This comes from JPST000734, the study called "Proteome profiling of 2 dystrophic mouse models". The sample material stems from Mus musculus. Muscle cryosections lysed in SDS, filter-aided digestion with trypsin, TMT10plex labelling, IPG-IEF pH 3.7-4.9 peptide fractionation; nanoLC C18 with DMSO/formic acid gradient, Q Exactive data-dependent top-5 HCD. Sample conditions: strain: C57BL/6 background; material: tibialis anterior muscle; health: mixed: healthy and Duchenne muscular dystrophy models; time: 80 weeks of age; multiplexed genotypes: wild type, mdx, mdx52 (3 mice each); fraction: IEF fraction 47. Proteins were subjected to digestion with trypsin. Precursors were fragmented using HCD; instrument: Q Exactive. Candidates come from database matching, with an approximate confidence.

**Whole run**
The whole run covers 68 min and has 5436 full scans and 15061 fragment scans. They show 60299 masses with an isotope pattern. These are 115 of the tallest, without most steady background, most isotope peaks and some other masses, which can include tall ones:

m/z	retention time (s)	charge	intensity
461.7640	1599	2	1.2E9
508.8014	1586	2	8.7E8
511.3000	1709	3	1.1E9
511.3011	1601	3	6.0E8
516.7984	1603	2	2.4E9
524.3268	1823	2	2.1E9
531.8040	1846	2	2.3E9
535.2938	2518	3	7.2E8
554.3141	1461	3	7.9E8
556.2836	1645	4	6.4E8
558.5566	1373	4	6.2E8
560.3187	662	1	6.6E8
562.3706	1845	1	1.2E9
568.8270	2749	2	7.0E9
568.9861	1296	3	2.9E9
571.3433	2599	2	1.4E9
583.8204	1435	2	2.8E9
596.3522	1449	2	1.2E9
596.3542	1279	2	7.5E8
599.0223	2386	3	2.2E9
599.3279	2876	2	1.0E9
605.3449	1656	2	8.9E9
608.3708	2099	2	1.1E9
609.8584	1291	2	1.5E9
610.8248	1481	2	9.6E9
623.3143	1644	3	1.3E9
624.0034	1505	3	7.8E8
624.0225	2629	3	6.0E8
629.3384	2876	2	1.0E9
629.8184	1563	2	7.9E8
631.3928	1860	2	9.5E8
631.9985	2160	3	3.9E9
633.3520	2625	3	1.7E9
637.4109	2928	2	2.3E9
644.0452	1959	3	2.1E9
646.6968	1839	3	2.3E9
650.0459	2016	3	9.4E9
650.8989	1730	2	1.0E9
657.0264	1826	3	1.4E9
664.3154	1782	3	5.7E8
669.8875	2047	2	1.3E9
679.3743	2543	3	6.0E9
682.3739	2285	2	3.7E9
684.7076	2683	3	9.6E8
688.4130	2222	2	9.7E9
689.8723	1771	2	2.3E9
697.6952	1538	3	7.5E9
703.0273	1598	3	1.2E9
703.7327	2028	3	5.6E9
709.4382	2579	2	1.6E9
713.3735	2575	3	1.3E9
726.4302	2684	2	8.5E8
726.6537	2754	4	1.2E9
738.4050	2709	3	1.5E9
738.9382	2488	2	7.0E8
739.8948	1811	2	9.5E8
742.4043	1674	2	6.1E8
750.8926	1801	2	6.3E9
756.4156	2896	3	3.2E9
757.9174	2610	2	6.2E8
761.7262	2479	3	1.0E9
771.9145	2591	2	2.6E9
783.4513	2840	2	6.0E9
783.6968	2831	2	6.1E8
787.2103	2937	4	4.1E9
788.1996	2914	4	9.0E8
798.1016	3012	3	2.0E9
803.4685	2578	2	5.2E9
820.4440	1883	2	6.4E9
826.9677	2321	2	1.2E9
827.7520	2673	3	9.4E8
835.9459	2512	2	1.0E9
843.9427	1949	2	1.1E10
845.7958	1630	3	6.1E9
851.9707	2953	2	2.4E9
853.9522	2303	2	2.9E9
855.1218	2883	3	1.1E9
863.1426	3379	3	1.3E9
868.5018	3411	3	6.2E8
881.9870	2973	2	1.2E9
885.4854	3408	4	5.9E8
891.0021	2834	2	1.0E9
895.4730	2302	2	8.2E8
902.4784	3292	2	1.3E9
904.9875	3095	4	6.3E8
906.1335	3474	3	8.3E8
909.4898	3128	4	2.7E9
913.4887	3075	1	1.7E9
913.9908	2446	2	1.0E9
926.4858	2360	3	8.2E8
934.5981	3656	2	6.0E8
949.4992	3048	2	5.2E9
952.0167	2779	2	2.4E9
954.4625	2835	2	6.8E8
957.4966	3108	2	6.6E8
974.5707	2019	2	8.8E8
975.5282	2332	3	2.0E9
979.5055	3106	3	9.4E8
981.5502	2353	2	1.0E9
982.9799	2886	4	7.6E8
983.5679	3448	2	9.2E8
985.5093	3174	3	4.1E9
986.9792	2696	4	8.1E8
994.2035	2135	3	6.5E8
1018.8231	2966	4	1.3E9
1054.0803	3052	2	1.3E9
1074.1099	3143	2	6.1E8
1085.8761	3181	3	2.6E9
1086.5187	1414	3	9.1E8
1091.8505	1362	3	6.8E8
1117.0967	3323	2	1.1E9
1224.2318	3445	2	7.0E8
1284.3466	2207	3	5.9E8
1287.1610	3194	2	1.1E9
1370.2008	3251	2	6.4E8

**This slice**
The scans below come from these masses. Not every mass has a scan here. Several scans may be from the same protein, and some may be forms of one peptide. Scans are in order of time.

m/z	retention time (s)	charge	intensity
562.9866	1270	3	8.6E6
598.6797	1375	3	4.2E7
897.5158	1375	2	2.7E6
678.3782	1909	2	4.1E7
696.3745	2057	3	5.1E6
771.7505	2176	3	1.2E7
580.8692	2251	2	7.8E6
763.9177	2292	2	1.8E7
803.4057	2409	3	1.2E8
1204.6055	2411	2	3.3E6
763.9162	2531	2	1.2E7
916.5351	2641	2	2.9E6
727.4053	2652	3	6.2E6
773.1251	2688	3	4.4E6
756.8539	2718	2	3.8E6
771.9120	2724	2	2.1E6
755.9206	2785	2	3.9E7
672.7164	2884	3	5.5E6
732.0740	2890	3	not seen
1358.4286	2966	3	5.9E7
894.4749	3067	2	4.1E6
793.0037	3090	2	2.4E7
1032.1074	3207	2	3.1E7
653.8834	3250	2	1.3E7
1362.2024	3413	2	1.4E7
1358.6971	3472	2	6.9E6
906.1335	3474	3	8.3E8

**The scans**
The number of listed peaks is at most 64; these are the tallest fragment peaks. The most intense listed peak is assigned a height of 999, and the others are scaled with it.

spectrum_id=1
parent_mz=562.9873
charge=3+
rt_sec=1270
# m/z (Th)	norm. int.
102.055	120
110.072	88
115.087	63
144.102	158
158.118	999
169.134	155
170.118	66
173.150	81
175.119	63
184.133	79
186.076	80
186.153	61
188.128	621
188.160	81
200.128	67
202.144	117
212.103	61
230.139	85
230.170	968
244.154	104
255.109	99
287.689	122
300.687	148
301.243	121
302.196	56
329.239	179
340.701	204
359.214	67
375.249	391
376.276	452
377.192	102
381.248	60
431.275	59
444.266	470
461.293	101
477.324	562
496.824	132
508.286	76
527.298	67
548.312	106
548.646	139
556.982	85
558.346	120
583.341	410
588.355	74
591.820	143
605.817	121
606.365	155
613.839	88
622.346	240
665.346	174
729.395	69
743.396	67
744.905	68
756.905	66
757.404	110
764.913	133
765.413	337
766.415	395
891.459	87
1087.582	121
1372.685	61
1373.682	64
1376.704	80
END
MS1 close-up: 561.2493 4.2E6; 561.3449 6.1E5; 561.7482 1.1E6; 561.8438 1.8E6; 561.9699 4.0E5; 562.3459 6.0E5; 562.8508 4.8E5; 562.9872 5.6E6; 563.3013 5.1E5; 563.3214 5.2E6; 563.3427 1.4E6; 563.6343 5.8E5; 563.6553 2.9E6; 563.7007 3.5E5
Peak labels: [(102.055, "imm. E"), (230.170, "tag ion"), (300.687, "b3^2"), (301.243, "a1"), (329.239, "b1"), (340.701, "b4-NH3^2"), (376.276, "y1"), (444.266, "b2"), (477.324, "y2"), (556.982, "parent-H2O^3"), (583.341, "b3-NH3"), (588.355, "y3-H2O"), (605.817, "b9^2"), (606.365, "y3"), (613.839, "y9-NH3^2"), (622.346, "y9^2"), (891.459, "y6"), (1087.582, "y8")]
Candidate: [TMT6plex]-VDRPVD[Dehydrated]TSETK[TMT6plex] (prob. 0.60); else [TMT6plex]-VDRPVDTS[Dehydrated]ETK[TMT6plex] (prob. 0.15); else [TMT6plex]-VDRPVDT[Dehydrated]SETK[TMT6plex] (prob. 0.10)
The site of the modification is ambiguous.
Protein: Titin (Ttn, A2ASS6)

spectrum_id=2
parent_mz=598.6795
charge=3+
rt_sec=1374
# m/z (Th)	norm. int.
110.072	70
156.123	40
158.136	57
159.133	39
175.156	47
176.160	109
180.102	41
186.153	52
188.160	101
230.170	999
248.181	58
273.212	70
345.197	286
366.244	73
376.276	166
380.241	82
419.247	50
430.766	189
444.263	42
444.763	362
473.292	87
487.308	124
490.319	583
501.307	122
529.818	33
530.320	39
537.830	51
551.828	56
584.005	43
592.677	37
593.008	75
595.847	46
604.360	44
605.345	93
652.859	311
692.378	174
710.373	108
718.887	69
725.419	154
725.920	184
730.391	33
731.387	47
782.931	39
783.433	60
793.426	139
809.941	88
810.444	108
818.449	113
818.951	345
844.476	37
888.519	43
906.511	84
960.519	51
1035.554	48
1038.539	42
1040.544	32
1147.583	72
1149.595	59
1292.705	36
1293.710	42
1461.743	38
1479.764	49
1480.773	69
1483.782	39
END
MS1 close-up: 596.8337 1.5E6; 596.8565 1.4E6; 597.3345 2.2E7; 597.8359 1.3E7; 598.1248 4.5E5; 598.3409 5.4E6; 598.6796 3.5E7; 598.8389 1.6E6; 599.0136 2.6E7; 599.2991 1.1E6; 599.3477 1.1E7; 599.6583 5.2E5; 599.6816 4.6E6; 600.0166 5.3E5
Peak labels: [(230.170, "tag ion"), (345.197, "b1"), (376.276, "y1"), (380.241, "b3^2"), (444.763, "b4^2"), (473.292, "y2-NH3"), (487.308, "internal K[TMT6plex]E"), (490.319, "y2"), (501.307, "b5^2"), (551.828, "b6^2"), (592.677, "parent-H2O^3"), (593.008, "parent-NH3^3"), (605.345, "y3"), (652.859, "b8^2"), (692.378, "y4"), (725.419, "y9^2"), (725.920, "y9^2 iso1"), (793.426, "y5"), (888.519, "b4"), (906.511, "y6"), (1035.554, "y7")]
Candidate: [TMT6plex]-DGK[TMT6plex]ELTSDNK[TMT6plex] (prob. 0.99)
Protein: Titin (Ttn, A2ASS6)

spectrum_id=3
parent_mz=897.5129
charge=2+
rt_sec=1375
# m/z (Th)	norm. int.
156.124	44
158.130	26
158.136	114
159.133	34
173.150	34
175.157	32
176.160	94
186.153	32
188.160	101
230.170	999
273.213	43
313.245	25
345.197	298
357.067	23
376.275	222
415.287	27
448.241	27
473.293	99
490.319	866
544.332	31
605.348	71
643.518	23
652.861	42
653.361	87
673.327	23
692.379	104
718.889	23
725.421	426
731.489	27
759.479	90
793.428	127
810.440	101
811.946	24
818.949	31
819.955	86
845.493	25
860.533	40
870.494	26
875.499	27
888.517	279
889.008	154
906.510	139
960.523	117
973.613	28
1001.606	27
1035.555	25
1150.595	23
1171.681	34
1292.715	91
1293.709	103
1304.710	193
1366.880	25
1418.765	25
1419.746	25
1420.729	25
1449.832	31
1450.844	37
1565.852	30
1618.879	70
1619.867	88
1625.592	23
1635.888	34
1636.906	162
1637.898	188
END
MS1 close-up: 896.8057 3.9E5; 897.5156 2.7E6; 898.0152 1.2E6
Same neutral mass as scan 2, in a different charge state and at about the same time. Shared peaks include that scan's y1, y2, y3, y4, y5, y6, y7 and y9^2.
Peak labels: [(230.170, "tag ion"), (345.197, "b1"), (376.275, "y1"), (415.287, "internal GK[TMT6plex]"), (473.293, "y2-NH3"), (490.319, "y2"), (544.332, "internal GK[TMT6plex]E"), (605.348, "y3"), (652.861, "b8^2"), (692.379, "y4"), (725.421, "y9^2"), (731.489, "a3"), (759.479, "b3"), (793.428, "y5"), (888.517, "b4"), (889.008, "parent-NH3^2"), (906.510, "y6"), (973.613, "a5"), (1001.606, "b5"), (1035.555, "y7"), (1171.681, "b7-H2O"), (1304.710, "b8"), (1418.765, "b9"), (1449.832, "y9"), (1450.844, "y9 iso1")]
Candidate: [TMT6plex]-DGK[TMT6plex]ELTSDNK[TMT6plex] (prob. 0.99)
Protein: Titin (Ttn, A2ASS6)

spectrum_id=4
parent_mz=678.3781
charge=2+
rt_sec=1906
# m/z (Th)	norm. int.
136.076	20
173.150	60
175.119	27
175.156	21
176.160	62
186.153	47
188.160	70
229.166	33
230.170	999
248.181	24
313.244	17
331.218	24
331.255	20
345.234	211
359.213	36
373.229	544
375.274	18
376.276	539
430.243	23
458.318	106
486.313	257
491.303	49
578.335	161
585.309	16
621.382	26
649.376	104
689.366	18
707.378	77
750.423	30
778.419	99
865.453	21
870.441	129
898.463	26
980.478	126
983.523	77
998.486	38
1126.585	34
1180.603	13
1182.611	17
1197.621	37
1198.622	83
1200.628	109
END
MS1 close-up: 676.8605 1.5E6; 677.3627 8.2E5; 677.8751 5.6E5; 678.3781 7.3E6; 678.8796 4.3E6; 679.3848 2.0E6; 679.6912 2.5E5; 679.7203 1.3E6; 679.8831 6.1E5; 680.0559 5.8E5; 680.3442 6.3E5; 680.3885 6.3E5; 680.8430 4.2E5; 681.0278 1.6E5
Peak labels: [(136.076, "imm. Y"), (230.170, "tag ion"), (345.234, "a1"), (373.229, "b1"), (376.276, "y1"), (458.318, "a2"), (486.313, "b2"), (491.303, "y2"), (578.335, "y3"), (621.382, "a3"), (649.376, "b3"), (689.366, "y4-H2O"), (707.378, "y4"), (750.423, "a4"), (778.419, "b4"), (865.453, "b5"), (870.441, "y5"), (980.478, "b6"), (983.523, "y6")]
Candidate: [TMT6plex]-E[Methyl]IYESDK[TMT6plex] (prob. 0.90)
Protein: Titin (Ttn, A2ASS6)

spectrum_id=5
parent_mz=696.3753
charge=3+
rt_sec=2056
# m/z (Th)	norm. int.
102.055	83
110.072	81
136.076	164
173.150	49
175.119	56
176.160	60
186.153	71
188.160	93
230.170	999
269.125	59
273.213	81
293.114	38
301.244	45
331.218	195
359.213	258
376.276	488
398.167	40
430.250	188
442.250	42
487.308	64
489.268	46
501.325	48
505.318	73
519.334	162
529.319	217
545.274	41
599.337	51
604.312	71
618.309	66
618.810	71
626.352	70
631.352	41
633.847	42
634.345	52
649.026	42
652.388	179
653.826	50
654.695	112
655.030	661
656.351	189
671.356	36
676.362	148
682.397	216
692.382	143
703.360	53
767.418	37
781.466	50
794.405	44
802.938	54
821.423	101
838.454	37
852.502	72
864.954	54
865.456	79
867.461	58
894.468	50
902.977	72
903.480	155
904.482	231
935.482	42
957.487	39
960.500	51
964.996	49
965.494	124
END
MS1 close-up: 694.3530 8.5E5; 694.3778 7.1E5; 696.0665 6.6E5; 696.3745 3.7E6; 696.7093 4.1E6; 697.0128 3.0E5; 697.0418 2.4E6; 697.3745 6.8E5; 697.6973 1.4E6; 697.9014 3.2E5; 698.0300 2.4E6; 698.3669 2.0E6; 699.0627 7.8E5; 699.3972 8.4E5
Peak labels: [(102.055, "imm. E"), (136.076, "imm. Y"), (230.170, "tag ion"), (331.218, "a1"), (359.213, "b1"), (376.276, "y1"), (430.250, "b2"), (489.268, "b6^2"), (501.325, "a3"), (519.334, "y2"), (529.319, "b3"), (545.274, "b7-NH3^2"), (618.309, "b8^2"), (618.810, "b8^2 iso1"), (633.847, "y8^2"), (634.345, "y8^2 iso1"), (653.826, "b9^2"), (682.397, "y3"), (692.382, "b4"), (703.360, "b10^2"), (781.466, "y4"), (821.423, "b5"), (852.502, "y5"), (864.954, "y12^2"), (865.456, "y12^2 iso1"), (960.500, "b6-NH3")]
Candidate: [TMT6plex]-EAVYEREEAVYE[Methyl]K[TMT6plex] (prob. 0.90)
Protein: Titin (Ttn, A2ASS6)

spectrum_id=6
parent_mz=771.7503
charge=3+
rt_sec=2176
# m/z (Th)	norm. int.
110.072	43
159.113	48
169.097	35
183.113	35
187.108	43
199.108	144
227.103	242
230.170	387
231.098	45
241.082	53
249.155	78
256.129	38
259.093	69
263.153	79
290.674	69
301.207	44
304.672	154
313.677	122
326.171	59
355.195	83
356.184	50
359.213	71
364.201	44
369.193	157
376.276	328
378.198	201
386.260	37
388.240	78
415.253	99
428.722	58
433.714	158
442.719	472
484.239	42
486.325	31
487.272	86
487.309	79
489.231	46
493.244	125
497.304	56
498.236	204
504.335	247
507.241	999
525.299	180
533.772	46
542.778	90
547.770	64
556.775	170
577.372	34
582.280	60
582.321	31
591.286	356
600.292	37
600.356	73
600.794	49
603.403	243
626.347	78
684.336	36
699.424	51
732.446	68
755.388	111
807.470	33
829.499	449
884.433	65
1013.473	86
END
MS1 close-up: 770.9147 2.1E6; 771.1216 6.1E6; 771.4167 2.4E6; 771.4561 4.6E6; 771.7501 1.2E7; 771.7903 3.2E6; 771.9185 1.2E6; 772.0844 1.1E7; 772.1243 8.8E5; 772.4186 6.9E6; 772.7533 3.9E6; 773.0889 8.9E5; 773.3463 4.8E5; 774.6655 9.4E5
Peak labels: [(110.072, "imm. H"), (159.113, "internal VS-CO"), (169.097, "internal VS-H2O"), (187.108, "internal VS"), (199.108, "internal PE-CO"), (227.103, "internal PE"), (230.170, "tag ion"), (231.098, "internal TE"), (241.082, "internal EE-H2O"), (259.093, "internal EE"), (263.153, "b3^2"), (301.207, "b1"), (304.672, "b4-H2O^2"), (313.677, "b4^2"), (326.171, "internal VPE"), (369.193, "b5-H2O^2"), (376.276, "y1"), (378.198, "b5^2"), (388.240, "b2"), (415.253, "y5^2"), (433.714, "b6-H2O^2"), (442.719, "b6^2"), (486.325, "y2-H2O"), (487.309, "y2-NH3"), (497.304, "a3"), (498.236, "b7-H2O^2"), (504.335, "y2"), (507.241, "b7^2"), (525.299, "b3"), (547.770, "b8-H2O^2"), (556.775, "b8^2"), (591.286, "b9-H2O^2"), (600.292, "b9^2"), (600.794, "b9^2 iso1"), (603.403, "y3"), (626.347, "b4"), (684.336, "b11-H2O^2"), (732.446, "y4"), (755.388, "b5"), (829.499, "y5"), (884.433, "b6"), (1013.473, "b7")]
Candidate: [TMT6plex]-ASHTEEEVSVSVPEVQK[TMT6plex] (prob. 0.99)
Protein: Titin (Ttn, A2ASS6)

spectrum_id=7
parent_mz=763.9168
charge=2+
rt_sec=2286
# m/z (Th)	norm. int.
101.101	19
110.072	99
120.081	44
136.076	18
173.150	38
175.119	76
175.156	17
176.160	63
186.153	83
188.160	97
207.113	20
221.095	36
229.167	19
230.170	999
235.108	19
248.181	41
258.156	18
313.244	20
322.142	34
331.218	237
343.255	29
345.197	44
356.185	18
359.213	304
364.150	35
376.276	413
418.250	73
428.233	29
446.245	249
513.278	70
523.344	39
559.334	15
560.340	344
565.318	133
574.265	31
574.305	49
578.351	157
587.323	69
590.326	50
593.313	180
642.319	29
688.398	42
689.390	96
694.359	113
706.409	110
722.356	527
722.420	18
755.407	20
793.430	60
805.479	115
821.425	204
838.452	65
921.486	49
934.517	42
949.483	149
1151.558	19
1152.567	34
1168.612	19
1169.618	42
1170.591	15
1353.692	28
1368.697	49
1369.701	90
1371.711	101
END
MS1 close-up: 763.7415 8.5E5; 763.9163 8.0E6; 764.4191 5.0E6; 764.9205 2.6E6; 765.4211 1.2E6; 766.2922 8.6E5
Peak labels: [(120.081, "imm. F"), (207.113, "internal SF-CO"), (230.170, "tag ion"), (235.108, "internal SF"), (331.218, "a1"), (359.213, "b1"), (364.150, "internal SFE"), (376.276, "y1"), (418.250, "a2"), (428.233, "b2-H2O"), (446.245, "b2"), (560.340, "y2-H2O"), (565.318, "a3"), (578.351, "y2"), (593.313, "b3"), (688.398, "y3-H2O"), (694.359, "a4"), (706.409, "y3"), (722.356, "b4"), (755.407, "parent-NH3^2"), (793.430, "a5"), (805.479, "y4"), (821.425, "b5"), (921.486, "a6"), (934.517, "y5"), (949.483, "b6"), (1151.558, "b7"), (1168.612, "y7")]
Candidate: [TMT6plex]-ESFEVQW[Oxidation]K[TMT6plex] (prob. 0.90)
Protein: Titin (Ttn, A2ASS6)

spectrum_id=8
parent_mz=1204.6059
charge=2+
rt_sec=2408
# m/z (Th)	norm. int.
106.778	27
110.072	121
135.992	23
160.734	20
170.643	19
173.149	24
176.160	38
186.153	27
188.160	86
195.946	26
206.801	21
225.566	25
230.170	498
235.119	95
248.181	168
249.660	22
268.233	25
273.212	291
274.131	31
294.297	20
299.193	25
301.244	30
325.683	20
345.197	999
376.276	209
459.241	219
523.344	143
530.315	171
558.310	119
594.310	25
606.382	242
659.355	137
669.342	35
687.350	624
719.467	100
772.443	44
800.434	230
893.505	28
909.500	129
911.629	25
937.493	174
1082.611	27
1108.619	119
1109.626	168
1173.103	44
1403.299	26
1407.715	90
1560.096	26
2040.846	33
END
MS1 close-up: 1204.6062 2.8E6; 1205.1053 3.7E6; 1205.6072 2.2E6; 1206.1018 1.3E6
Peak labels: [(110.072, "imm. H"), (230.170, "tag ion"), (235.119, "internal HP"), (345.197, "b1"), (376.276, "y1"), (459.241, "b2"), (523.344, "y2"), (530.315, "a3"), (558.310, "b3"), (606.382, "y3-CH4SO"), (659.355, "a4"), (669.342, "b4-H2O"), (687.350, "b4"), (719.467, "y4-CH4SO"), (772.443, "a5"), (800.434, "b5"), (909.500, "a6"), (937.493, "b6"), (1407.715, "y10-CH4SO")]
Candidate: [TMT6plex]-N[Deamidated]NVEIHPTSNC[Carbamidomethyl]EIM[Oxidation]FK[TMT6plex] (prob. 0.90); else [TMT6plex]-N[Deamidated]NVEIHP[Oxidation]TSNC[Carbamidomethyl]EIMFK[TMT6plex] (prob. 0.10)
The site of the modification is ambiguous.
Protein: Titin (Ttn, A2ASS6)

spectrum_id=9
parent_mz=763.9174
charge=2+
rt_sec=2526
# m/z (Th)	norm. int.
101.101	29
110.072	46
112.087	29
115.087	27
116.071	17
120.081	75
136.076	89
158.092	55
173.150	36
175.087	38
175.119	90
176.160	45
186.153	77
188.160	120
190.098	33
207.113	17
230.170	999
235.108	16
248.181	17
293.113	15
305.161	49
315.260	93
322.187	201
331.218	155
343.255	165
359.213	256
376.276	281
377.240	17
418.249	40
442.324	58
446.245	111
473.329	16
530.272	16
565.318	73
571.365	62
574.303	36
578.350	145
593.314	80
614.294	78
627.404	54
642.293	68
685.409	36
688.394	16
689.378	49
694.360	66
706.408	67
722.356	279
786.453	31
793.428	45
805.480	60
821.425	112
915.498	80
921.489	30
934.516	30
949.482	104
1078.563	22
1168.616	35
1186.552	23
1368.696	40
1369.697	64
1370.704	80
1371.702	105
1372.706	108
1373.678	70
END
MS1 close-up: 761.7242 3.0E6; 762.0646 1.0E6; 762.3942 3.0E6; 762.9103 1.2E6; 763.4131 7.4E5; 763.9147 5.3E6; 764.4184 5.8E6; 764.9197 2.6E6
Same precursor as scan 7, but 4 min later. Shared peaks include that scan's b5, b6, y1, y2, y3, y4, y5 and y7.
Peak labels: [(120.081, "imm. F"), (230.170, "tag ion"), (331.218, "a1"), (359.213, "b1"), (376.276, "y1"), (418.249, "a2"), (446.245, "b2"), (565.318, "a3"), (578.350, "y2"), (593.314, "b3"), (688.394, "y3-H2O"), (689.378, "y3-NH3"), (694.360, "a4"), (706.408, "y3"), (722.356, "b4"), (793.428, "a5"), (805.480, "y4"), (821.425, "b5"), (921.489, "a6"), (934.516, "y5"), (949.482, "b6"), (1168.616, "y7")]
Candidate: [TMT6plex]-ESFEVQW[Oxidation]K[TMT6plex] (prob. 0.90)
Protein: Titin (Ttn, A2ASS6)

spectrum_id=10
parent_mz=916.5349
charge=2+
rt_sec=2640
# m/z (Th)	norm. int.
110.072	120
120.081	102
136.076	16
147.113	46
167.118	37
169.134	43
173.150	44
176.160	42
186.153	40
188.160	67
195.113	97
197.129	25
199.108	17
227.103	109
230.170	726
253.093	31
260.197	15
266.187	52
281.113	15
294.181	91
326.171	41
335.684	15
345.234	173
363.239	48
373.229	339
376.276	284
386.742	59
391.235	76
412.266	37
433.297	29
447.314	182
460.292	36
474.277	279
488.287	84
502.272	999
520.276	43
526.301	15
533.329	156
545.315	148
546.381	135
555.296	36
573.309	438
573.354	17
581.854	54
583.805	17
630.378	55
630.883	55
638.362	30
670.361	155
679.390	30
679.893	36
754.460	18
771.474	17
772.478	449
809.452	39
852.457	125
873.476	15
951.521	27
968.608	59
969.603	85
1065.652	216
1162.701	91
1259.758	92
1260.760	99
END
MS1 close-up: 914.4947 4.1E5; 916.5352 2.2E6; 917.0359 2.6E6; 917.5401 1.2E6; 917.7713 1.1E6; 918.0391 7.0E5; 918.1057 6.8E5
Peak labels: [(167.118, "internal PP-CO"), (169.134, "internal PV-CO"), (195.113, "internal PP"), (197.129, "internal PV"), (199.108, "internal PE-CO"), (227.103, "internal PE"), (230.170, "tag ion"), (294.181, "internal PPV"), (326.171, "internal VPE"), (345.234, "a1"), (373.229, "b1"), (376.276, "y1"), (391.235, "internal PPPV"), (447.314, "y2"), (474.277, "a2"), (488.287, "internal PPPPV"), (502.272, "b2"), (520.276, "internal PPVPE"), (533.329, "y8^2"), (545.315, "a3"), (546.381, "y3"), (555.296, "b3-H2O"), (573.309, "b3"), (581.854, "y9^2"), (630.378, "y10^2"), (630.883, "y10^2 iso1"), (670.361, "b4"), (754.460, "y5-H2O"), (772.478, "y5"), (1065.652, "y8"), (1162.701, "y9"), (1259.758, "y10"), (1260.760, "y10 iso1")]
Candidate: [TMT6plex]-E[Methyl]EAPPPPVPEVAK[TMT6plex] (prob. 0.90)
Protein: a variant or close relative of Titin (Ttn, A2ASS6)

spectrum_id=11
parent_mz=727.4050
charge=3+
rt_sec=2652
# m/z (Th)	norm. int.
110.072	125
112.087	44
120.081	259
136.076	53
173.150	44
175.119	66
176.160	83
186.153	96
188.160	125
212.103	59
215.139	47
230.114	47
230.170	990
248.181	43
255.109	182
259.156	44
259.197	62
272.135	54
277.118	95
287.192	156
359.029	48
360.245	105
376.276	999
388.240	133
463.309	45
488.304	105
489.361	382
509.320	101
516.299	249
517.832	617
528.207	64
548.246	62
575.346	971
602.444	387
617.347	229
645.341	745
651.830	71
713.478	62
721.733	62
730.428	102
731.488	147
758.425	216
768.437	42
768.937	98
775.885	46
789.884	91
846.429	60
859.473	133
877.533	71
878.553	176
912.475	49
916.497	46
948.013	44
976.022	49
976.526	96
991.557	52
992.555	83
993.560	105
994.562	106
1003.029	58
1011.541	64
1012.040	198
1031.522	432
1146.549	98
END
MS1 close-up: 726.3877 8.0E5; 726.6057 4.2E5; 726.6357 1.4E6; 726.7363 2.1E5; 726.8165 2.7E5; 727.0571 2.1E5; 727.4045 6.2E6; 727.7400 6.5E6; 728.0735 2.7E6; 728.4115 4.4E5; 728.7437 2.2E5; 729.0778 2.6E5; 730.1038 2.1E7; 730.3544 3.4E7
Peak labels: [(112.087, "imm. R-NH3"), (120.081, "imm. F"), (212.103, "internal TQ-H2O"), (215.139, "internal IT"), (230.114, "internal TQ"), (230.170, "tag ion"), (259.197, "a1"), (272.135, "internal DR"), (277.118, "internal FE"), (287.192, "b1"), (360.245, "a2"), (376.276, "y1"), (388.240, "b2"), (488.304, "a3"), (489.361, "y2"), (509.320, "y6-NH3^2"), (516.299, "b3"), (517.832, "y6^2"), (548.246, "internal DRFE"), (575.346, "y7^2"), (602.444, "y3"), (617.347, "a4"), (645.341, "b4"), (651.830, "b10^2"), (713.478, "y4-H2O"), (721.733, "parent-NH3^3"), (730.428, "a5"), (731.488, "y4"), (758.425, "b5"), (768.437, "y11^2"), (789.884, "b12^2"), (846.429, "b13^2"), (859.473, "b6"), (878.553, "y5"), (916.497, "b7"), (1031.522, "b8"), (1146.549, "b9")]
Candidate: [TMT6plex]-GTQEITGDDRFELIK[TMT6plex] (prob. 0.99)
Protein: Titin (Ttn, A2ASS6)

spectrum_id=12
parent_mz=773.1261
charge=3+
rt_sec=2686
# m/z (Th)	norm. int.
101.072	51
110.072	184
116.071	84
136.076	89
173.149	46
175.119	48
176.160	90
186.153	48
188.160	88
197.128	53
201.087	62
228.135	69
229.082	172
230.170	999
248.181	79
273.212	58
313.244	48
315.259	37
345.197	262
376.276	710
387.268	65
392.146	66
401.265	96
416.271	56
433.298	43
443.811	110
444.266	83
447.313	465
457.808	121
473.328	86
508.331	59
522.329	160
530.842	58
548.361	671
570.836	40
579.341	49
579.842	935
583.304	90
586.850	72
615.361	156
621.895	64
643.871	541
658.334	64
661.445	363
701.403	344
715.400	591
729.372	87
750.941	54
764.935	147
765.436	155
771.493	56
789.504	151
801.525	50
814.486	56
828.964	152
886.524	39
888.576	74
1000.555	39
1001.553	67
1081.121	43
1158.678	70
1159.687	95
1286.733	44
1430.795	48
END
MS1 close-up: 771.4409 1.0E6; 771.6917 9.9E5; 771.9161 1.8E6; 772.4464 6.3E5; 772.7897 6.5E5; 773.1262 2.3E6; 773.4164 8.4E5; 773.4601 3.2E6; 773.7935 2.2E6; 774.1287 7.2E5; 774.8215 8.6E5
Peak labels: [(101.072, "imm. Q"), (201.087, "internal GE[Methyl]"), (228.135, "internal VQ"), (230.170, "tag ion"), (345.197, "b1"), (376.276, "y1"), (401.265, "b3^2"), (416.271, "a2"), (444.266, "b2"), (447.313, "y2"), (457.808, "b4^2"), (522.329, "b5^2"), (548.361, "y3"), (570.836, "b6-H2O^2"), (579.842, "b6^2"), (615.361, "b7^2"), (643.871, "b8^2"), (661.445, "y4"), (715.400, "b9^2"), (764.935, "b10^2"), (765.436, "b10^2 iso1"), (771.493, "y5-H2O"), (789.504, "y5"), (801.525, "b3"), (828.964, "b11^2"), (888.576, "y6"), (1158.678, "b6"), (1159.687, "y9"), (1286.733, "b8")]
Candidate: [TMT6plex]-DVK[TMT6plex]LEDAGE[Methyl]VQLTAK[TMT6plex] (prob. 0.90)
Protein: Titin (Ttn, A2ASS6)

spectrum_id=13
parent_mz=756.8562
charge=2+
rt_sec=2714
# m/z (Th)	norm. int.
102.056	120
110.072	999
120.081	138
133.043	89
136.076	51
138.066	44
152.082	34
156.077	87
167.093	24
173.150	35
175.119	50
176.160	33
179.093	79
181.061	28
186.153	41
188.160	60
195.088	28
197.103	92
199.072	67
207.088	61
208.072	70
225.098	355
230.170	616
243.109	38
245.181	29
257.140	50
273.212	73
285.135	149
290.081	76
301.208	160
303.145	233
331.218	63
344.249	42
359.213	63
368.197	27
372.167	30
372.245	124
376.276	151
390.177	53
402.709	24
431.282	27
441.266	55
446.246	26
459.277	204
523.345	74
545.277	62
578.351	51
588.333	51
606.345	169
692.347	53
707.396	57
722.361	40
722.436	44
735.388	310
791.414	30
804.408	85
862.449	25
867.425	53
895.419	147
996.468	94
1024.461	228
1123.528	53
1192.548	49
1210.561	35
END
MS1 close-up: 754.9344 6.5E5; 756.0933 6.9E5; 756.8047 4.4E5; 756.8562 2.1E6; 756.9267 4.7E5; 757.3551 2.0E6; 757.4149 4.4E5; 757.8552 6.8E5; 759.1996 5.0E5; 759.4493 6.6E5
Peak labels: [(102.056, "imm. E"), (110.072, "imm. H"), (120.081, "imm. F"), (133.043, "imm. C(cam)"), (197.103, "internal SH-CO"), (207.088, "internal SH-H2O"), (225.098, "internal SH"), (230.170, "tag ion"), (273.212, "a1"), (285.135, "y2-H2O"), (290.081, "internal EC[Carbamidomethyl]"), (301.208, "b1"), (303.145, "y2"), (344.249, "a2"), (372.167, "y3-H2O"), (372.245, "b2"), (390.177, "y3"), (431.282, "a3"), (441.266, "b3-H2O"), (459.277, "b3"), (578.351, "a4"), (588.333, "b4-H2O"), (606.345, "b4"), (707.396, "a5"), (735.388, "b5"), (867.425, "a6"), (895.419, "b6"), (996.468, "a7"), (1024.461, "b7"), (1123.528, "b8"), (1192.548, "b9-H2O"), (1210.561, "b9")]
Candidate: [TMT6plex]-AASFEC[Carbamidomethyl]EVSHF (prob. 0.99)
Protein: Titin (Ttn, A2ASS6)

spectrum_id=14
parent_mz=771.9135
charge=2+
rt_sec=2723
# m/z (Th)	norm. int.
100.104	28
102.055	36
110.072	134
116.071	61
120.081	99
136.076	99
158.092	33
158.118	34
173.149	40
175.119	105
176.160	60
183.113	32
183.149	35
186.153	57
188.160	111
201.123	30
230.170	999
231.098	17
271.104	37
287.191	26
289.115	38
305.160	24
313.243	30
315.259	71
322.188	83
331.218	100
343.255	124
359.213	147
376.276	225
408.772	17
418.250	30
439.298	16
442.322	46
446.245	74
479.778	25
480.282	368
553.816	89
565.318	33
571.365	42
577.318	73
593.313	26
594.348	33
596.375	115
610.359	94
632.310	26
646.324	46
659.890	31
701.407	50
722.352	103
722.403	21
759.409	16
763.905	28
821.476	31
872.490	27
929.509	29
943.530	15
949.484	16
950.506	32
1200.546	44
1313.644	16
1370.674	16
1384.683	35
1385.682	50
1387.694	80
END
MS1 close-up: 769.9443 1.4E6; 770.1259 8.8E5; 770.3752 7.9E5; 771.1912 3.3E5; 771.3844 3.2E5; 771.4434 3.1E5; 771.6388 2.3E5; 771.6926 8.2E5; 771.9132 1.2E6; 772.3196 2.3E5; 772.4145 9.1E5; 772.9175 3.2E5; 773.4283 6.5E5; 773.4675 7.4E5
Compared with scan 9, this peptide measures about 15.99 Da heavier. Recurring here: that scan's b1, b2, b3, b4, b6 and y1. Shifted by that mass: scan 9's y2 to 594.348, y3 to 722.403, y4 to 821.476, y5 to 950.506.
Peak labels: [(102.055, "imm. E"), (120.081, "imm. F"), (230.170, "tag ion"), (331.218, "a1"), (359.213, "b1"), (376.276, "y1"), (418.250, "a2"), (446.245, "b2"), (565.318, "a3"), (577.318, "y2-NH3"), (593.313, "b3"), (594.348, "y2"), (722.352, "b4"), (722.403, "y3"), (821.476, "y4"), (949.484, "b6"), (950.506, "y5")]
Candidate: [TMT6plex]-ESFEVQW[Dioxidation]K[TMT6plex] (prob. 0.90)
Protein: Titin (Ttn, A2ASS6)

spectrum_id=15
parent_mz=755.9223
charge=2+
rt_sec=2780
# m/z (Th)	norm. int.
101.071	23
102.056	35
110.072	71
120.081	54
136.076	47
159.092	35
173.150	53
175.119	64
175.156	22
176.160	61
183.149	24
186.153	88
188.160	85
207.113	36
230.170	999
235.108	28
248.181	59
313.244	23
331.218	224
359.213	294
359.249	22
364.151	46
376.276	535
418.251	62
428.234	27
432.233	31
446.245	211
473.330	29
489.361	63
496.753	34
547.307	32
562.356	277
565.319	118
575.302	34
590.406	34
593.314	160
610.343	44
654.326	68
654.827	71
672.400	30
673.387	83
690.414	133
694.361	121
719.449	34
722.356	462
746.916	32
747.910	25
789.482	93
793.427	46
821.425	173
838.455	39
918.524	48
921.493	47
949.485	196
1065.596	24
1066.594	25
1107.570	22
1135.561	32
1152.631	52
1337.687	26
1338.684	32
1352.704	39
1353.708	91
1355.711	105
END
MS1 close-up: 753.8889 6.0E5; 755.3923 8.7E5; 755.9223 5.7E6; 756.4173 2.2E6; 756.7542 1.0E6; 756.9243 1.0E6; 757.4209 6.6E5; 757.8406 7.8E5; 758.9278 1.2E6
Relative to scan 7, this peptide measures about 15.99 Da lighter. Recurring here: that scan's b1, b2, b3, b4, b5, b6 and y1. Moved by the same mass: that scan's b7 to 1135.561, y2 to 562.356, y3 to 690.414, y4 to 789.482, y5 to 918.524.
Peak labels: [(101.071, "imm. Q"), (102.056, "imm. E"), (120.081, "imm. F"), (159.092, "imm. W"), (207.113, "internal SF-CO"), (230.170, "tag ion"), (235.108, "internal SF"), (331.218, "a1"), (359.213, "b1"), (359.249, "y1-NH3"), (364.151, "internal SFE"), (376.276, "y1"), (418.251, "a2"), (428.234, "b2-H2O"), (446.245, "b2"), (562.356, "y2"), (565.319, "a3"), (575.302, "b3-H2O"), (593.314, "b3"), (672.400, "y3-H2O"), (673.387, "y3-NH3"), (690.414, "y3"), (694.361, "a4"), (722.356, "b4"), (746.916, "parent-H2O^2"), (789.482, "y4"), (793.427, "a5"), (821.425, "b5"), (918.524, "y5"), (921.493, "a6"), (949.485, "b6"), (1065.596, "y6"), (1066.594, "y6 iso1"), (1107.570, "a7"), (1135.561, "b7"), (1152.631, "y7")]
Candidate: [TMT6plex]-ESFEVQWK[TMT6plex] (prob. 0.99)
Protein: Titin (Ttn, A2ASS6)

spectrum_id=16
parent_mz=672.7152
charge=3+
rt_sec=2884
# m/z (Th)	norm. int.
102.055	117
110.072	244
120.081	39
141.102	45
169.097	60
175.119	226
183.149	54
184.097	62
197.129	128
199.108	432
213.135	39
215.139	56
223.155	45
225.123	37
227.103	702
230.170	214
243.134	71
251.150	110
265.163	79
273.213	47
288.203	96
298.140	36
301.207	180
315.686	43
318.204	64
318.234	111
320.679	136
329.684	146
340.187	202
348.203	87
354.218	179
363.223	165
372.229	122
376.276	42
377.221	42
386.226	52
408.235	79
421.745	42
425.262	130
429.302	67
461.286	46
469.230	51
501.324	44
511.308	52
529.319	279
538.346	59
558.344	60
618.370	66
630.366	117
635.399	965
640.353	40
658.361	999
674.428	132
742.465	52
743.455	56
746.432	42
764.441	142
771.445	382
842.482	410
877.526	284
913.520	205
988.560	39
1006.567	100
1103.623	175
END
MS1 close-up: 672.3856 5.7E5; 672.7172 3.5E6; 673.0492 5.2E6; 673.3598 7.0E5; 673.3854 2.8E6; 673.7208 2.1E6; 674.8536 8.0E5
Peak labels: [(102.055, "imm. E"), (110.072, "imm. H"), (141.102, "internal AP-CO"), (169.097, "internal AP"), (175.119, "y1"), (199.108, "internal PE-CO"), (213.135, "y3^2"), (215.139, "internal EI-CO"), (223.155, "internal LH-CO"), (225.123, "internal EI-H2O"), (227.103, "internal PE"), (230.170, "tag ion"), (243.134, "internal EI"), (251.150, "internal LH"), (265.163, "b2^2"), (273.213, "a1"), (288.203, "y2"), (298.140, "internal APE"), (301.207, "b1"), (318.204, "y5^2"), (320.679, "b3-H2O^2"), (329.684, "b3^2"), (340.187, "internal PEL"), (348.203, "internal PLH"), (377.221, "b4-H2O^2"), (386.226, "b4^2"), (408.235, "y3-NH3"), (421.745, "b5^2"), (425.262, "y3"), (461.286, "internal PLHL"), (469.230, "internal PELE"), (501.324, "a2"), (511.308, "b2-H2O"), (529.319, "b2"), (538.346, "y4"), (618.370, "y5-NH3"), (630.366, "a3"), (635.399, "y5"), (640.353, "b3-H2O"), (658.361, "b3"), (743.455, "a4"), (746.432, "y6-H2O"), (764.441, "y6"), (771.445, "b4"), (842.482, "b5"), (877.526, "y7"), (913.520, "b6"), (988.560, "y8-H2O"), (1006.567, "y8"), (1103.623, "y9")]
Candidate: [TMT6plex]-AK[Succinyl]EIAAPELEPLHLR (prob. 0.90)
Protein: Titin (Ttn, A2ASS6)

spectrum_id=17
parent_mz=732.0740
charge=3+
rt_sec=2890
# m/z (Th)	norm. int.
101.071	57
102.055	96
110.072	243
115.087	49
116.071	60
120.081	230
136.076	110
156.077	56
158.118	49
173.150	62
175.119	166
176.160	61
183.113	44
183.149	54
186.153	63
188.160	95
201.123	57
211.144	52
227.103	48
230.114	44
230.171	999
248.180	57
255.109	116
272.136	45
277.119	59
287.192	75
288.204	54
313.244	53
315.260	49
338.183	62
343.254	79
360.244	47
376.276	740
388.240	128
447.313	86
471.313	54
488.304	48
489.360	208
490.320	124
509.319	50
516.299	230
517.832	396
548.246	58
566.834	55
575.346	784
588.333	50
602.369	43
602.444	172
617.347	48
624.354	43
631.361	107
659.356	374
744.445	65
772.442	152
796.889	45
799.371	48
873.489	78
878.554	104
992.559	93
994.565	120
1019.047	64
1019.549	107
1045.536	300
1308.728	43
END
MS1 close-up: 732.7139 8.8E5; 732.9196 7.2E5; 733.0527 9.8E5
Relative to scan 11, the neutral mass is about 14.01 Da heavier. Recurring here: that scan's b2, b3, y1, y2, y3, y5, y6^2 and y7^2. Moved by the same mass, divided by the ion's charge: scan 11's b4 to 659.356, b5 to 772.442, b6 to 873.489, b8 to 1045.536, b12^2 to 796.889.
Peak labels: [(101.071, "imm. Q"), (102.055, "imm. E"), (120.081, "imm. F"), (230.114, "internal TQ"), (230.171, "tag ion"), (272.136, "internal DR"), (277.119, "internal FE"), (287.192, "b1"), (360.244, "a2"), (376.276, "y1"), (388.240, "b2"), (488.304, "a3"), (489.360, "y2"), (509.319, "y6-NH3^2"), (516.299, "b3"), (517.832, "y6^2"), (548.246, "internal DRFE"), (566.834, "y7-NH3^2"), (575.346, "y7^2"), (602.444, "y3"), (631.361, "a4"), (659.356, "b4"), (744.445, "a5"), (772.442, "b5"), (796.889, "b12^2"), (873.489, "b6"), (878.554, "y5"), (1045.536, "b8")]
Candidate: [TMT6plex]-GTQE[Methyl]ITGDDRFELIK[TMT6plex] (prob. 0.90)
Protein: Titin (Ttn, A2ASS6)

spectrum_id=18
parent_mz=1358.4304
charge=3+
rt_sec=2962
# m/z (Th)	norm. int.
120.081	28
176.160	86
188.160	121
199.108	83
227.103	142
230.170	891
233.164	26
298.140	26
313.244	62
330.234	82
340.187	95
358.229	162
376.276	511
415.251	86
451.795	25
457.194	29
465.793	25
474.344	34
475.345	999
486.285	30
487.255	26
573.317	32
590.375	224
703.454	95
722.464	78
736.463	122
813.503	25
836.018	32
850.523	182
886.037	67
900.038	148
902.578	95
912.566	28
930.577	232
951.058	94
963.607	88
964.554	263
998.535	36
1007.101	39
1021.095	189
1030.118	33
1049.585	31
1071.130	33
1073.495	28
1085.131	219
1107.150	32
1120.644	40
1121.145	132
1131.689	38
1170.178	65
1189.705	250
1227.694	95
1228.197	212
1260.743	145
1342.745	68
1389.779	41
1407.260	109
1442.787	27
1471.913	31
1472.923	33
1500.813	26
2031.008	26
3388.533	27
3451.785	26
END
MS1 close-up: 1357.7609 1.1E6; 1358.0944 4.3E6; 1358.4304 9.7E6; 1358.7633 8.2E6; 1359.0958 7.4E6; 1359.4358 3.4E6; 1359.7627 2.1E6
Peak labels: [(120.081, "imm. F"), (199.108, "internal PT"), (227.103, "internal PE"), (230.170, "tag ion"), (298.140, "internal EAP"), (330.234, "a1"), (340.187, "internal PEI"), (358.229, "b1"), (376.276, "y1"), (415.251, "b2"), (457.194, "internal PTEE"), (465.793, "b5^2"), (475.345, "y2"), (486.285, "b3"), (487.255, "internal PEIF"), (573.317, "b4"), (590.375, "y3"), (703.454, "y4"), (736.463, "b8^2"), (850.523, "y5"), (900.038, "b11^2"), (902.578, "a5"), (912.566, "b5-H2O"), (930.577, "b5"), (963.607, "y6"), (964.554, "b12^2"), (1021.095, "b13^2"), (1085.131, "b14^2"), (1120.644, "b15^2"), (1121.145, "b15^2 iso1"), (1170.178, "b16^2"), (1189.705, "y8"), (1227.694, "b17^2"), (1228.197, "b17^2 iso1"), (1260.743, "y9"), (1389.779, "y10"), (1471.913, "b8"), (1472.923, "b8 iso1"), (1500.813, "y11-NH3")]
Candidate: [TMT6plex]-QGASK[TMT6plex]PSK[TMT6plex]PTEEIQAVDTQEAPEIFLDVK[TMT6plex] with an M+1 precursor (prob. 0.45); else [TMT6plex]-QGASK[TMT6plex]PSK[TMT6plex]PTEEIQAVDTQ[Deamidated]EAPEIFLDVK[TMT6plex] (prob. 0.40)
A deamidated peptide is hard to tell from a heavier isotope of the unmodified one.
Protein: Titin (Ttn, A2ASS6)

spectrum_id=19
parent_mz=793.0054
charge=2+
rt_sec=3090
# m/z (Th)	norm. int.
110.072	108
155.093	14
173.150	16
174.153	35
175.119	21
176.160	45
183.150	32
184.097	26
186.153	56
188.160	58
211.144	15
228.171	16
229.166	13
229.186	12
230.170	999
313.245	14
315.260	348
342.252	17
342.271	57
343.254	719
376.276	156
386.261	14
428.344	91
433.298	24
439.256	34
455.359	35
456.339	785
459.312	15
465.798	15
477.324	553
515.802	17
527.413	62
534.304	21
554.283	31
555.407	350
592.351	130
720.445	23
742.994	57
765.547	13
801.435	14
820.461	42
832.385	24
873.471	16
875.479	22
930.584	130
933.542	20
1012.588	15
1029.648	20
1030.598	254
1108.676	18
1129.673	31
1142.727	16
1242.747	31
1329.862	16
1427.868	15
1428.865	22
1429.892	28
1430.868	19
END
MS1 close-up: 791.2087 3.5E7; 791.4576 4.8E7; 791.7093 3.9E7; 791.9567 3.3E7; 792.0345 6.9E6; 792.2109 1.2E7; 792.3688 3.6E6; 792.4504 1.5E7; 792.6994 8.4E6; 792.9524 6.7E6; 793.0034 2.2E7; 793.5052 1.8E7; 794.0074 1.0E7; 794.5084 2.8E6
Peak labels: [(183.150, "internal PL-CO"), (211.144, "internal PL"), (230.170, "tag ion"), (315.260, "a1"), (343.254, "b1"), (376.276, "y1"), (428.344, "a2"), (439.256, "internal PLK[Succinyl]"), (456.339, "b2"), (459.312, "y2-H2O"), (477.324, "y2"), (515.802, "y6^2"), (527.413, "a3"), (554.283, "internal PLK[Succinyl]D"), (555.407, "b3"), (592.351, "y3"), (765.547, "b5"), (820.461, "y4"), (933.542, "y5"), (1012.588, "y6-H2O"), (1030.598, "y6"), (1108.676, "b7"), (1129.673, "y7"), (1242.747, "y8")]
Candidate: [TMT6plex]-IIVPLK[Succinyl]DTK[TMT6plex] (prob. 0.90)
Protein: Titin (Ttn, A2ASS6)

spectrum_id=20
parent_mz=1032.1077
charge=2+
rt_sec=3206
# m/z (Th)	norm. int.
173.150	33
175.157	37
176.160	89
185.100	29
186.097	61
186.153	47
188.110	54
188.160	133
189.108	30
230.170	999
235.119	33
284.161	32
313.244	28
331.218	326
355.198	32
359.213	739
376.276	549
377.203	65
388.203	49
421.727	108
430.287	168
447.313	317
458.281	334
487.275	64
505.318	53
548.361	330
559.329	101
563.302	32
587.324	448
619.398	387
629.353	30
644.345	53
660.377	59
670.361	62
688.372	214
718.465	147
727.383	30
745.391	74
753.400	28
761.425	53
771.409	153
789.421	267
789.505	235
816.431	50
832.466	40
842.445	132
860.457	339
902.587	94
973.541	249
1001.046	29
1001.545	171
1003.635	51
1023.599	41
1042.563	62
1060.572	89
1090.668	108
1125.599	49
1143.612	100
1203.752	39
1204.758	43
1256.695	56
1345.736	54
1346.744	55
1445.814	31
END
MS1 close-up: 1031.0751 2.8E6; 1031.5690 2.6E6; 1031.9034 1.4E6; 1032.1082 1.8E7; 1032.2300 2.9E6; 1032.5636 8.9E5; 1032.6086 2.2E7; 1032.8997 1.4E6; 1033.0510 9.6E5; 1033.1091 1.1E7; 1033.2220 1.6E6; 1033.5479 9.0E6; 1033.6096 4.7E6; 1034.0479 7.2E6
Peak labels: [(230.170, "tag ion"), (331.218, "a1"), (359.213, "b1"), (376.276, "y1"), (430.287, "a2"), (447.313, "y2"), (458.281, "b2"), (548.361, "y3"), (559.329, "a3"), (587.324, "b3"), (619.398, "y4"), (660.377, "a4"), (670.361, "b4-H2O"), (688.372, "b4"), (718.465, "y5"), (761.425, "a5"), (771.409, "b5-H2O"), (789.421, "b5"), (789.505, "y6"), (832.466, "a6"), (842.445, "b6-H2O"), (860.457, "b6"), (902.587, "y7"), (973.541, "b7"), (1003.635, "y8"), (1023.599, "parent-NH3^2"), (1042.563, "b8-H2O"), (1060.572, "b8"), (1090.668, "y9"), (1143.612, "b9-H2O"), (1203.752, "y10"), (1204.758, "y10 iso1"), (1256.695, "b10-H2O"), (1345.736, "b11"), (1346.744, "b11 iso1")]
Candidate: [TMT6plex]-EVETTALSTIAVATAK[TMT6plex] (prob. 0.99)
Protein: Titin (Ttn, A2ASS6)

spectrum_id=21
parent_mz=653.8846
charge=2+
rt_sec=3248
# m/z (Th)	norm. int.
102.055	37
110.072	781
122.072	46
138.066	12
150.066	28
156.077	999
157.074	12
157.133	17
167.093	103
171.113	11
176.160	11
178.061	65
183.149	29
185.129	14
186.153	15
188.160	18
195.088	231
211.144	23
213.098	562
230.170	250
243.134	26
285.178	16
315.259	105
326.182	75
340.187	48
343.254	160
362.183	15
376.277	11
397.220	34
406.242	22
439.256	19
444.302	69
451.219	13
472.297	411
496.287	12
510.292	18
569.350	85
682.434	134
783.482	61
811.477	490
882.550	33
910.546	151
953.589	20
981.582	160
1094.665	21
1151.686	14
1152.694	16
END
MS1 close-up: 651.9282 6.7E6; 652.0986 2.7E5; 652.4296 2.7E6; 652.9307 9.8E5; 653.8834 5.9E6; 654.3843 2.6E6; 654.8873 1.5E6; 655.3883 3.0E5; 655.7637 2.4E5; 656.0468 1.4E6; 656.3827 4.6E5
Peak labels: [(102.055, "imm. E"), (110.072, "imm. H"), (138.066, "y1-H2O"), (156.077, "y1"), (157.133, "internal AL-CO"), (171.113, "internal VA"), (183.149, "internal PL-CO"), (185.129, "internal AL"), (195.088, "y2-H2O"), (211.144, "internal PL"), (213.098, "y2"), (230.170, "tag ion"), (243.134, "internal LE"), (315.259, "a1"), (326.182, "y3"), (340.187, "internal EPL"), (343.254, "b1"), (397.220, "y4"), (439.256, "internal PLEV"), (444.302, "a2"), (472.297, "b2"), (496.287, "y5"), (510.292, "internal PLEVA"), (569.350, "b3"), (682.434, "b4"), (783.482, "a5"), (811.477, "b5"), (882.550, "a6"), (910.546, "b6"), (953.589, "a7"), (981.582, "b7"), (1094.665, "b8"), (1151.686, "b9"), (1152.694, "b9 iso1")]
Candidate: [TMT6plex]-IEPLEVALGH (prob. 0.99)
Protein: Titin (Ttn, A2ASS6)

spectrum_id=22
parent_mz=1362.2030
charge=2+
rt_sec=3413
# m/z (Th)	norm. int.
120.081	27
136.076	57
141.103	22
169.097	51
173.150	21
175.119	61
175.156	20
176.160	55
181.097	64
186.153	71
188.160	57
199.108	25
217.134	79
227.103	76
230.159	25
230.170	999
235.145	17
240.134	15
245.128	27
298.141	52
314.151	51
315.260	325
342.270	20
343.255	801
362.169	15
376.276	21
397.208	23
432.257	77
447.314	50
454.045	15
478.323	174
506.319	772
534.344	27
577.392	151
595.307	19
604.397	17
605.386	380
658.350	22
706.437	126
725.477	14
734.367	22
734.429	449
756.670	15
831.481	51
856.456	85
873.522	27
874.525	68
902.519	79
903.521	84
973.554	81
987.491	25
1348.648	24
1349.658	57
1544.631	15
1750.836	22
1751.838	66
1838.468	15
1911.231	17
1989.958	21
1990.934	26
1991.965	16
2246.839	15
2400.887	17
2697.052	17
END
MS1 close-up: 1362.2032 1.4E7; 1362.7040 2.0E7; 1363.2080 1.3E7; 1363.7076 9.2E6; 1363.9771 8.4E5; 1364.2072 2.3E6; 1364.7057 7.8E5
Peak labels: [(120.081, "imm. F"), (136.076, "imm. Y"), (141.103, "internal PA-CO"), (169.097, "internal PA"), (175.119, "y1"), (181.097, "internal PT-H2O"), (199.108, "internal PT"), (227.103, "internal EP"), (230.170, "tag ion"), (240.134, "internal PAA"), (245.128, "y2-NH3"), (298.141, "internal EPA"), (315.260, "a1"), (343.255, "b1"), (362.169, "internal PTY"), (397.208, "internal VEPA"), (432.257, "y4"), (478.323, "a2"), (506.319, "b2"), (577.392, "a3"), (595.307, "internal PTPEAV"), (605.386, "b3"), (658.350, "y6"), (706.437, "a4"), (734.429, "b4"), (831.481, "b5"), (856.456, "y8"), (874.525, "a6"), (902.519, "b6"), (903.521, "b6 iso1"), (973.554, "b7"), (987.491, "y9"), (1348.648, "y12"), (1750.836, "y16"), (1989.958, "y19")]
Candidate: [TMT6plex]-LYVEPAAPFSAPTYMPTPEAVSR (prob. 0.99)
Protein: Titin (Ttn, A2ASS6)

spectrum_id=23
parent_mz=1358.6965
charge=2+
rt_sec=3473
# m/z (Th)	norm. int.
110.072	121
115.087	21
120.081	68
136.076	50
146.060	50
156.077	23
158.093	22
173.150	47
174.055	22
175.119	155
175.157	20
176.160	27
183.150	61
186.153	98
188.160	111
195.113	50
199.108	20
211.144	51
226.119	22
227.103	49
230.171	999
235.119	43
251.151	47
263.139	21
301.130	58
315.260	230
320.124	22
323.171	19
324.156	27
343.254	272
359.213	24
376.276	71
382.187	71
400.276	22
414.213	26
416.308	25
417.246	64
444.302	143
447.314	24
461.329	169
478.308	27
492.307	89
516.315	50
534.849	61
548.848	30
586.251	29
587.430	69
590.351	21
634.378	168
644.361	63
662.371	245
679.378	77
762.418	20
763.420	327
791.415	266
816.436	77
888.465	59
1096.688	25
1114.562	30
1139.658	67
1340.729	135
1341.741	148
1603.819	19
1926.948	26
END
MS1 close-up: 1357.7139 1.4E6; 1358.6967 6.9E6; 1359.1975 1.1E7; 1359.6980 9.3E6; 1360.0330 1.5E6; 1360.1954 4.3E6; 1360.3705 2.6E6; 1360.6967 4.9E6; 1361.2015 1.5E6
Peak labels: [(110.072, "imm. H"), (120.081, "imm. F"), (136.076, "imm. Y"), (158.093, "y1-NH3"), (175.119, "y1"), (183.150, "internal PI-CO"), (195.113, "internal PP"), (199.108, "internal EP-CO"), (211.144, "internal PI"), (227.103, "internal EP"), (230.171, "tag ion"), (251.151, "internal LH"), (263.139, "internal YV"), (301.130, "internal HY"), (315.260, "a1"), (320.124, "internal TW[Dioxidation]"), (324.156, "internal EPP"), (343.254, "b1"), (414.213, "internal LHY"), (416.308, "a2"), (417.246, "y3"), (444.302, "b2"), (516.315, "y4"), (586.251, "internal PPEFD"), (634.378, "a3"), (644.361, "b3-H2O"), (662.371, "b3"), (679.378, "y5"), (763.420, "a4"), (791.415, "b4"), (816.436, "y6"), (888.465, "b5"), (1114.562, "b7"), (1139.658, "y9"), (1340.729, "y12"), (1341.741, "y12 iso1")]
Candidate: [TMT6plex]-LTW[Dioxidation]EPPEFDGGSPILHYVLER (prob. 0.90)
Protein: Titin (Ttn, A2ASS6)

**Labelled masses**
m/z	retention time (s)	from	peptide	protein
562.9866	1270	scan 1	[TMT6plex]-VDRPVD[Dehydrated]TSETK[TMT6plex] (site uncertain)	Ttn
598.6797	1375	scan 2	[TMT6plex]-DGK[TMT6plex]ELTSDNK[TMT6plex]	Ttn
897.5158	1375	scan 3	[TMT6plex]-DGK[TMT6plex]ELTSDNK[TMT6plex]	Ttn
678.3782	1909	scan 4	[TMT6plex]-E[Methyl]IYESDK[TMT6plex]	Ttn
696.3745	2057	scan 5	[TMT6plex]-EAVYEREEAVYE[Methyl]K[TMT6plex]	Ttn
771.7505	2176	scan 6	[TMT6plex]-ASHTEEEVSVSVPEVQK[TMT6plex]	Ttn
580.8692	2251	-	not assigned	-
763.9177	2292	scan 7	[TMT6plex]-ESFEVQW[Oxidation]K[TMT6plex]	Ttn
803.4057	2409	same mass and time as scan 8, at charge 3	[TMT6plex]-N[Deamidated]NVEIHPTSNC[Carbamidomethyl]EIM[Oxidation]FK[TMT6plex] (site uncertain)	Ttn
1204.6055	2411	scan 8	[TMT6plex]-N[Deamidated]NVEIHPTSNC[Carbamidomethyl]EIM[Oxidation]FK[TMT6plex] (site uncertain)	Ttn
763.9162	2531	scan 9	[TMT6plex]-ESFEVQW[Oxidation]K[TMT6plex]	Ttn
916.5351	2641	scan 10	[TMT6plex]-E[Methyl]EAPPPPVPEVAK[TMT6plex]	a variant or close relative of Ttn
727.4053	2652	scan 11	[TMT6plex]-GTQEITGDDRFELIK[TMT6plex]	Ttn
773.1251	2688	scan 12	[TMT6plex]-DVK[TMT6plex]LEDAGE[Methyl]VQLTAK[TMT6plex]	Ttn
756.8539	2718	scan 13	[TMT6plex]-AASFEC[Carbamidomethyl]EVSHF	Ttn
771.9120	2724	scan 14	[TMT6plex]-ESFEVQW[Dioxidation]K[TMT6plex]	Ttn
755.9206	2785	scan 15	[TMT6plex]-ESFEVQWK[TMT6plex]	Ttn
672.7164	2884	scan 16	[TMT6plex]-AK[Succinyl]EIAAPELEPLHLR	Ttn
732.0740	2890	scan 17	[TMT6plex]-GTQE[Methyl]ITGDDRFELIK[TMT6plex]	Ttn
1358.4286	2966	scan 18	[TMT6plex]-QGASK[TMT6plex]PSK[TMT6plex]PTEEIQAVDTQEAPEIFLDVK[TMT6plex] with an M+1 precursor (uncertain)	Ttn
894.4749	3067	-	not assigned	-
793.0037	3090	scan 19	[TMT6plex]-IIVPLK[Succinyl]DTK[TMT6plex]	Ttn
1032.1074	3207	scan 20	[TMT6plex]-EVETTALSTIAVATAK[TMT6plex]	Ttn
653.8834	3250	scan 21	[TMT6plex]-IEPLEVALGH	Ttn
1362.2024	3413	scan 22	[TMT6plex]-LYVEPAAPFSAPTYMPTPEAVSR	Ttn
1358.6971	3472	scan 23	[TMT6plex]-LTW[Dioxidation]EPPEFDGGSPILHYVLER	Ttn
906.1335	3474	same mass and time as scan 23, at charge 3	[TMT6plex]-LTW[Dioxidation]EPPEFDGGSPILHYVLER	Ttn

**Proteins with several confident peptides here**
- Scans 1, 2, 3, 4, 5, 6, 7, 8, 9, 10, 11, 12, 13, 14, 15, 16, 17, 18, 19, 20, 21, 22 and 23: 18 peptides of Titin (Ttn, A2ASS6) or of its close relatives.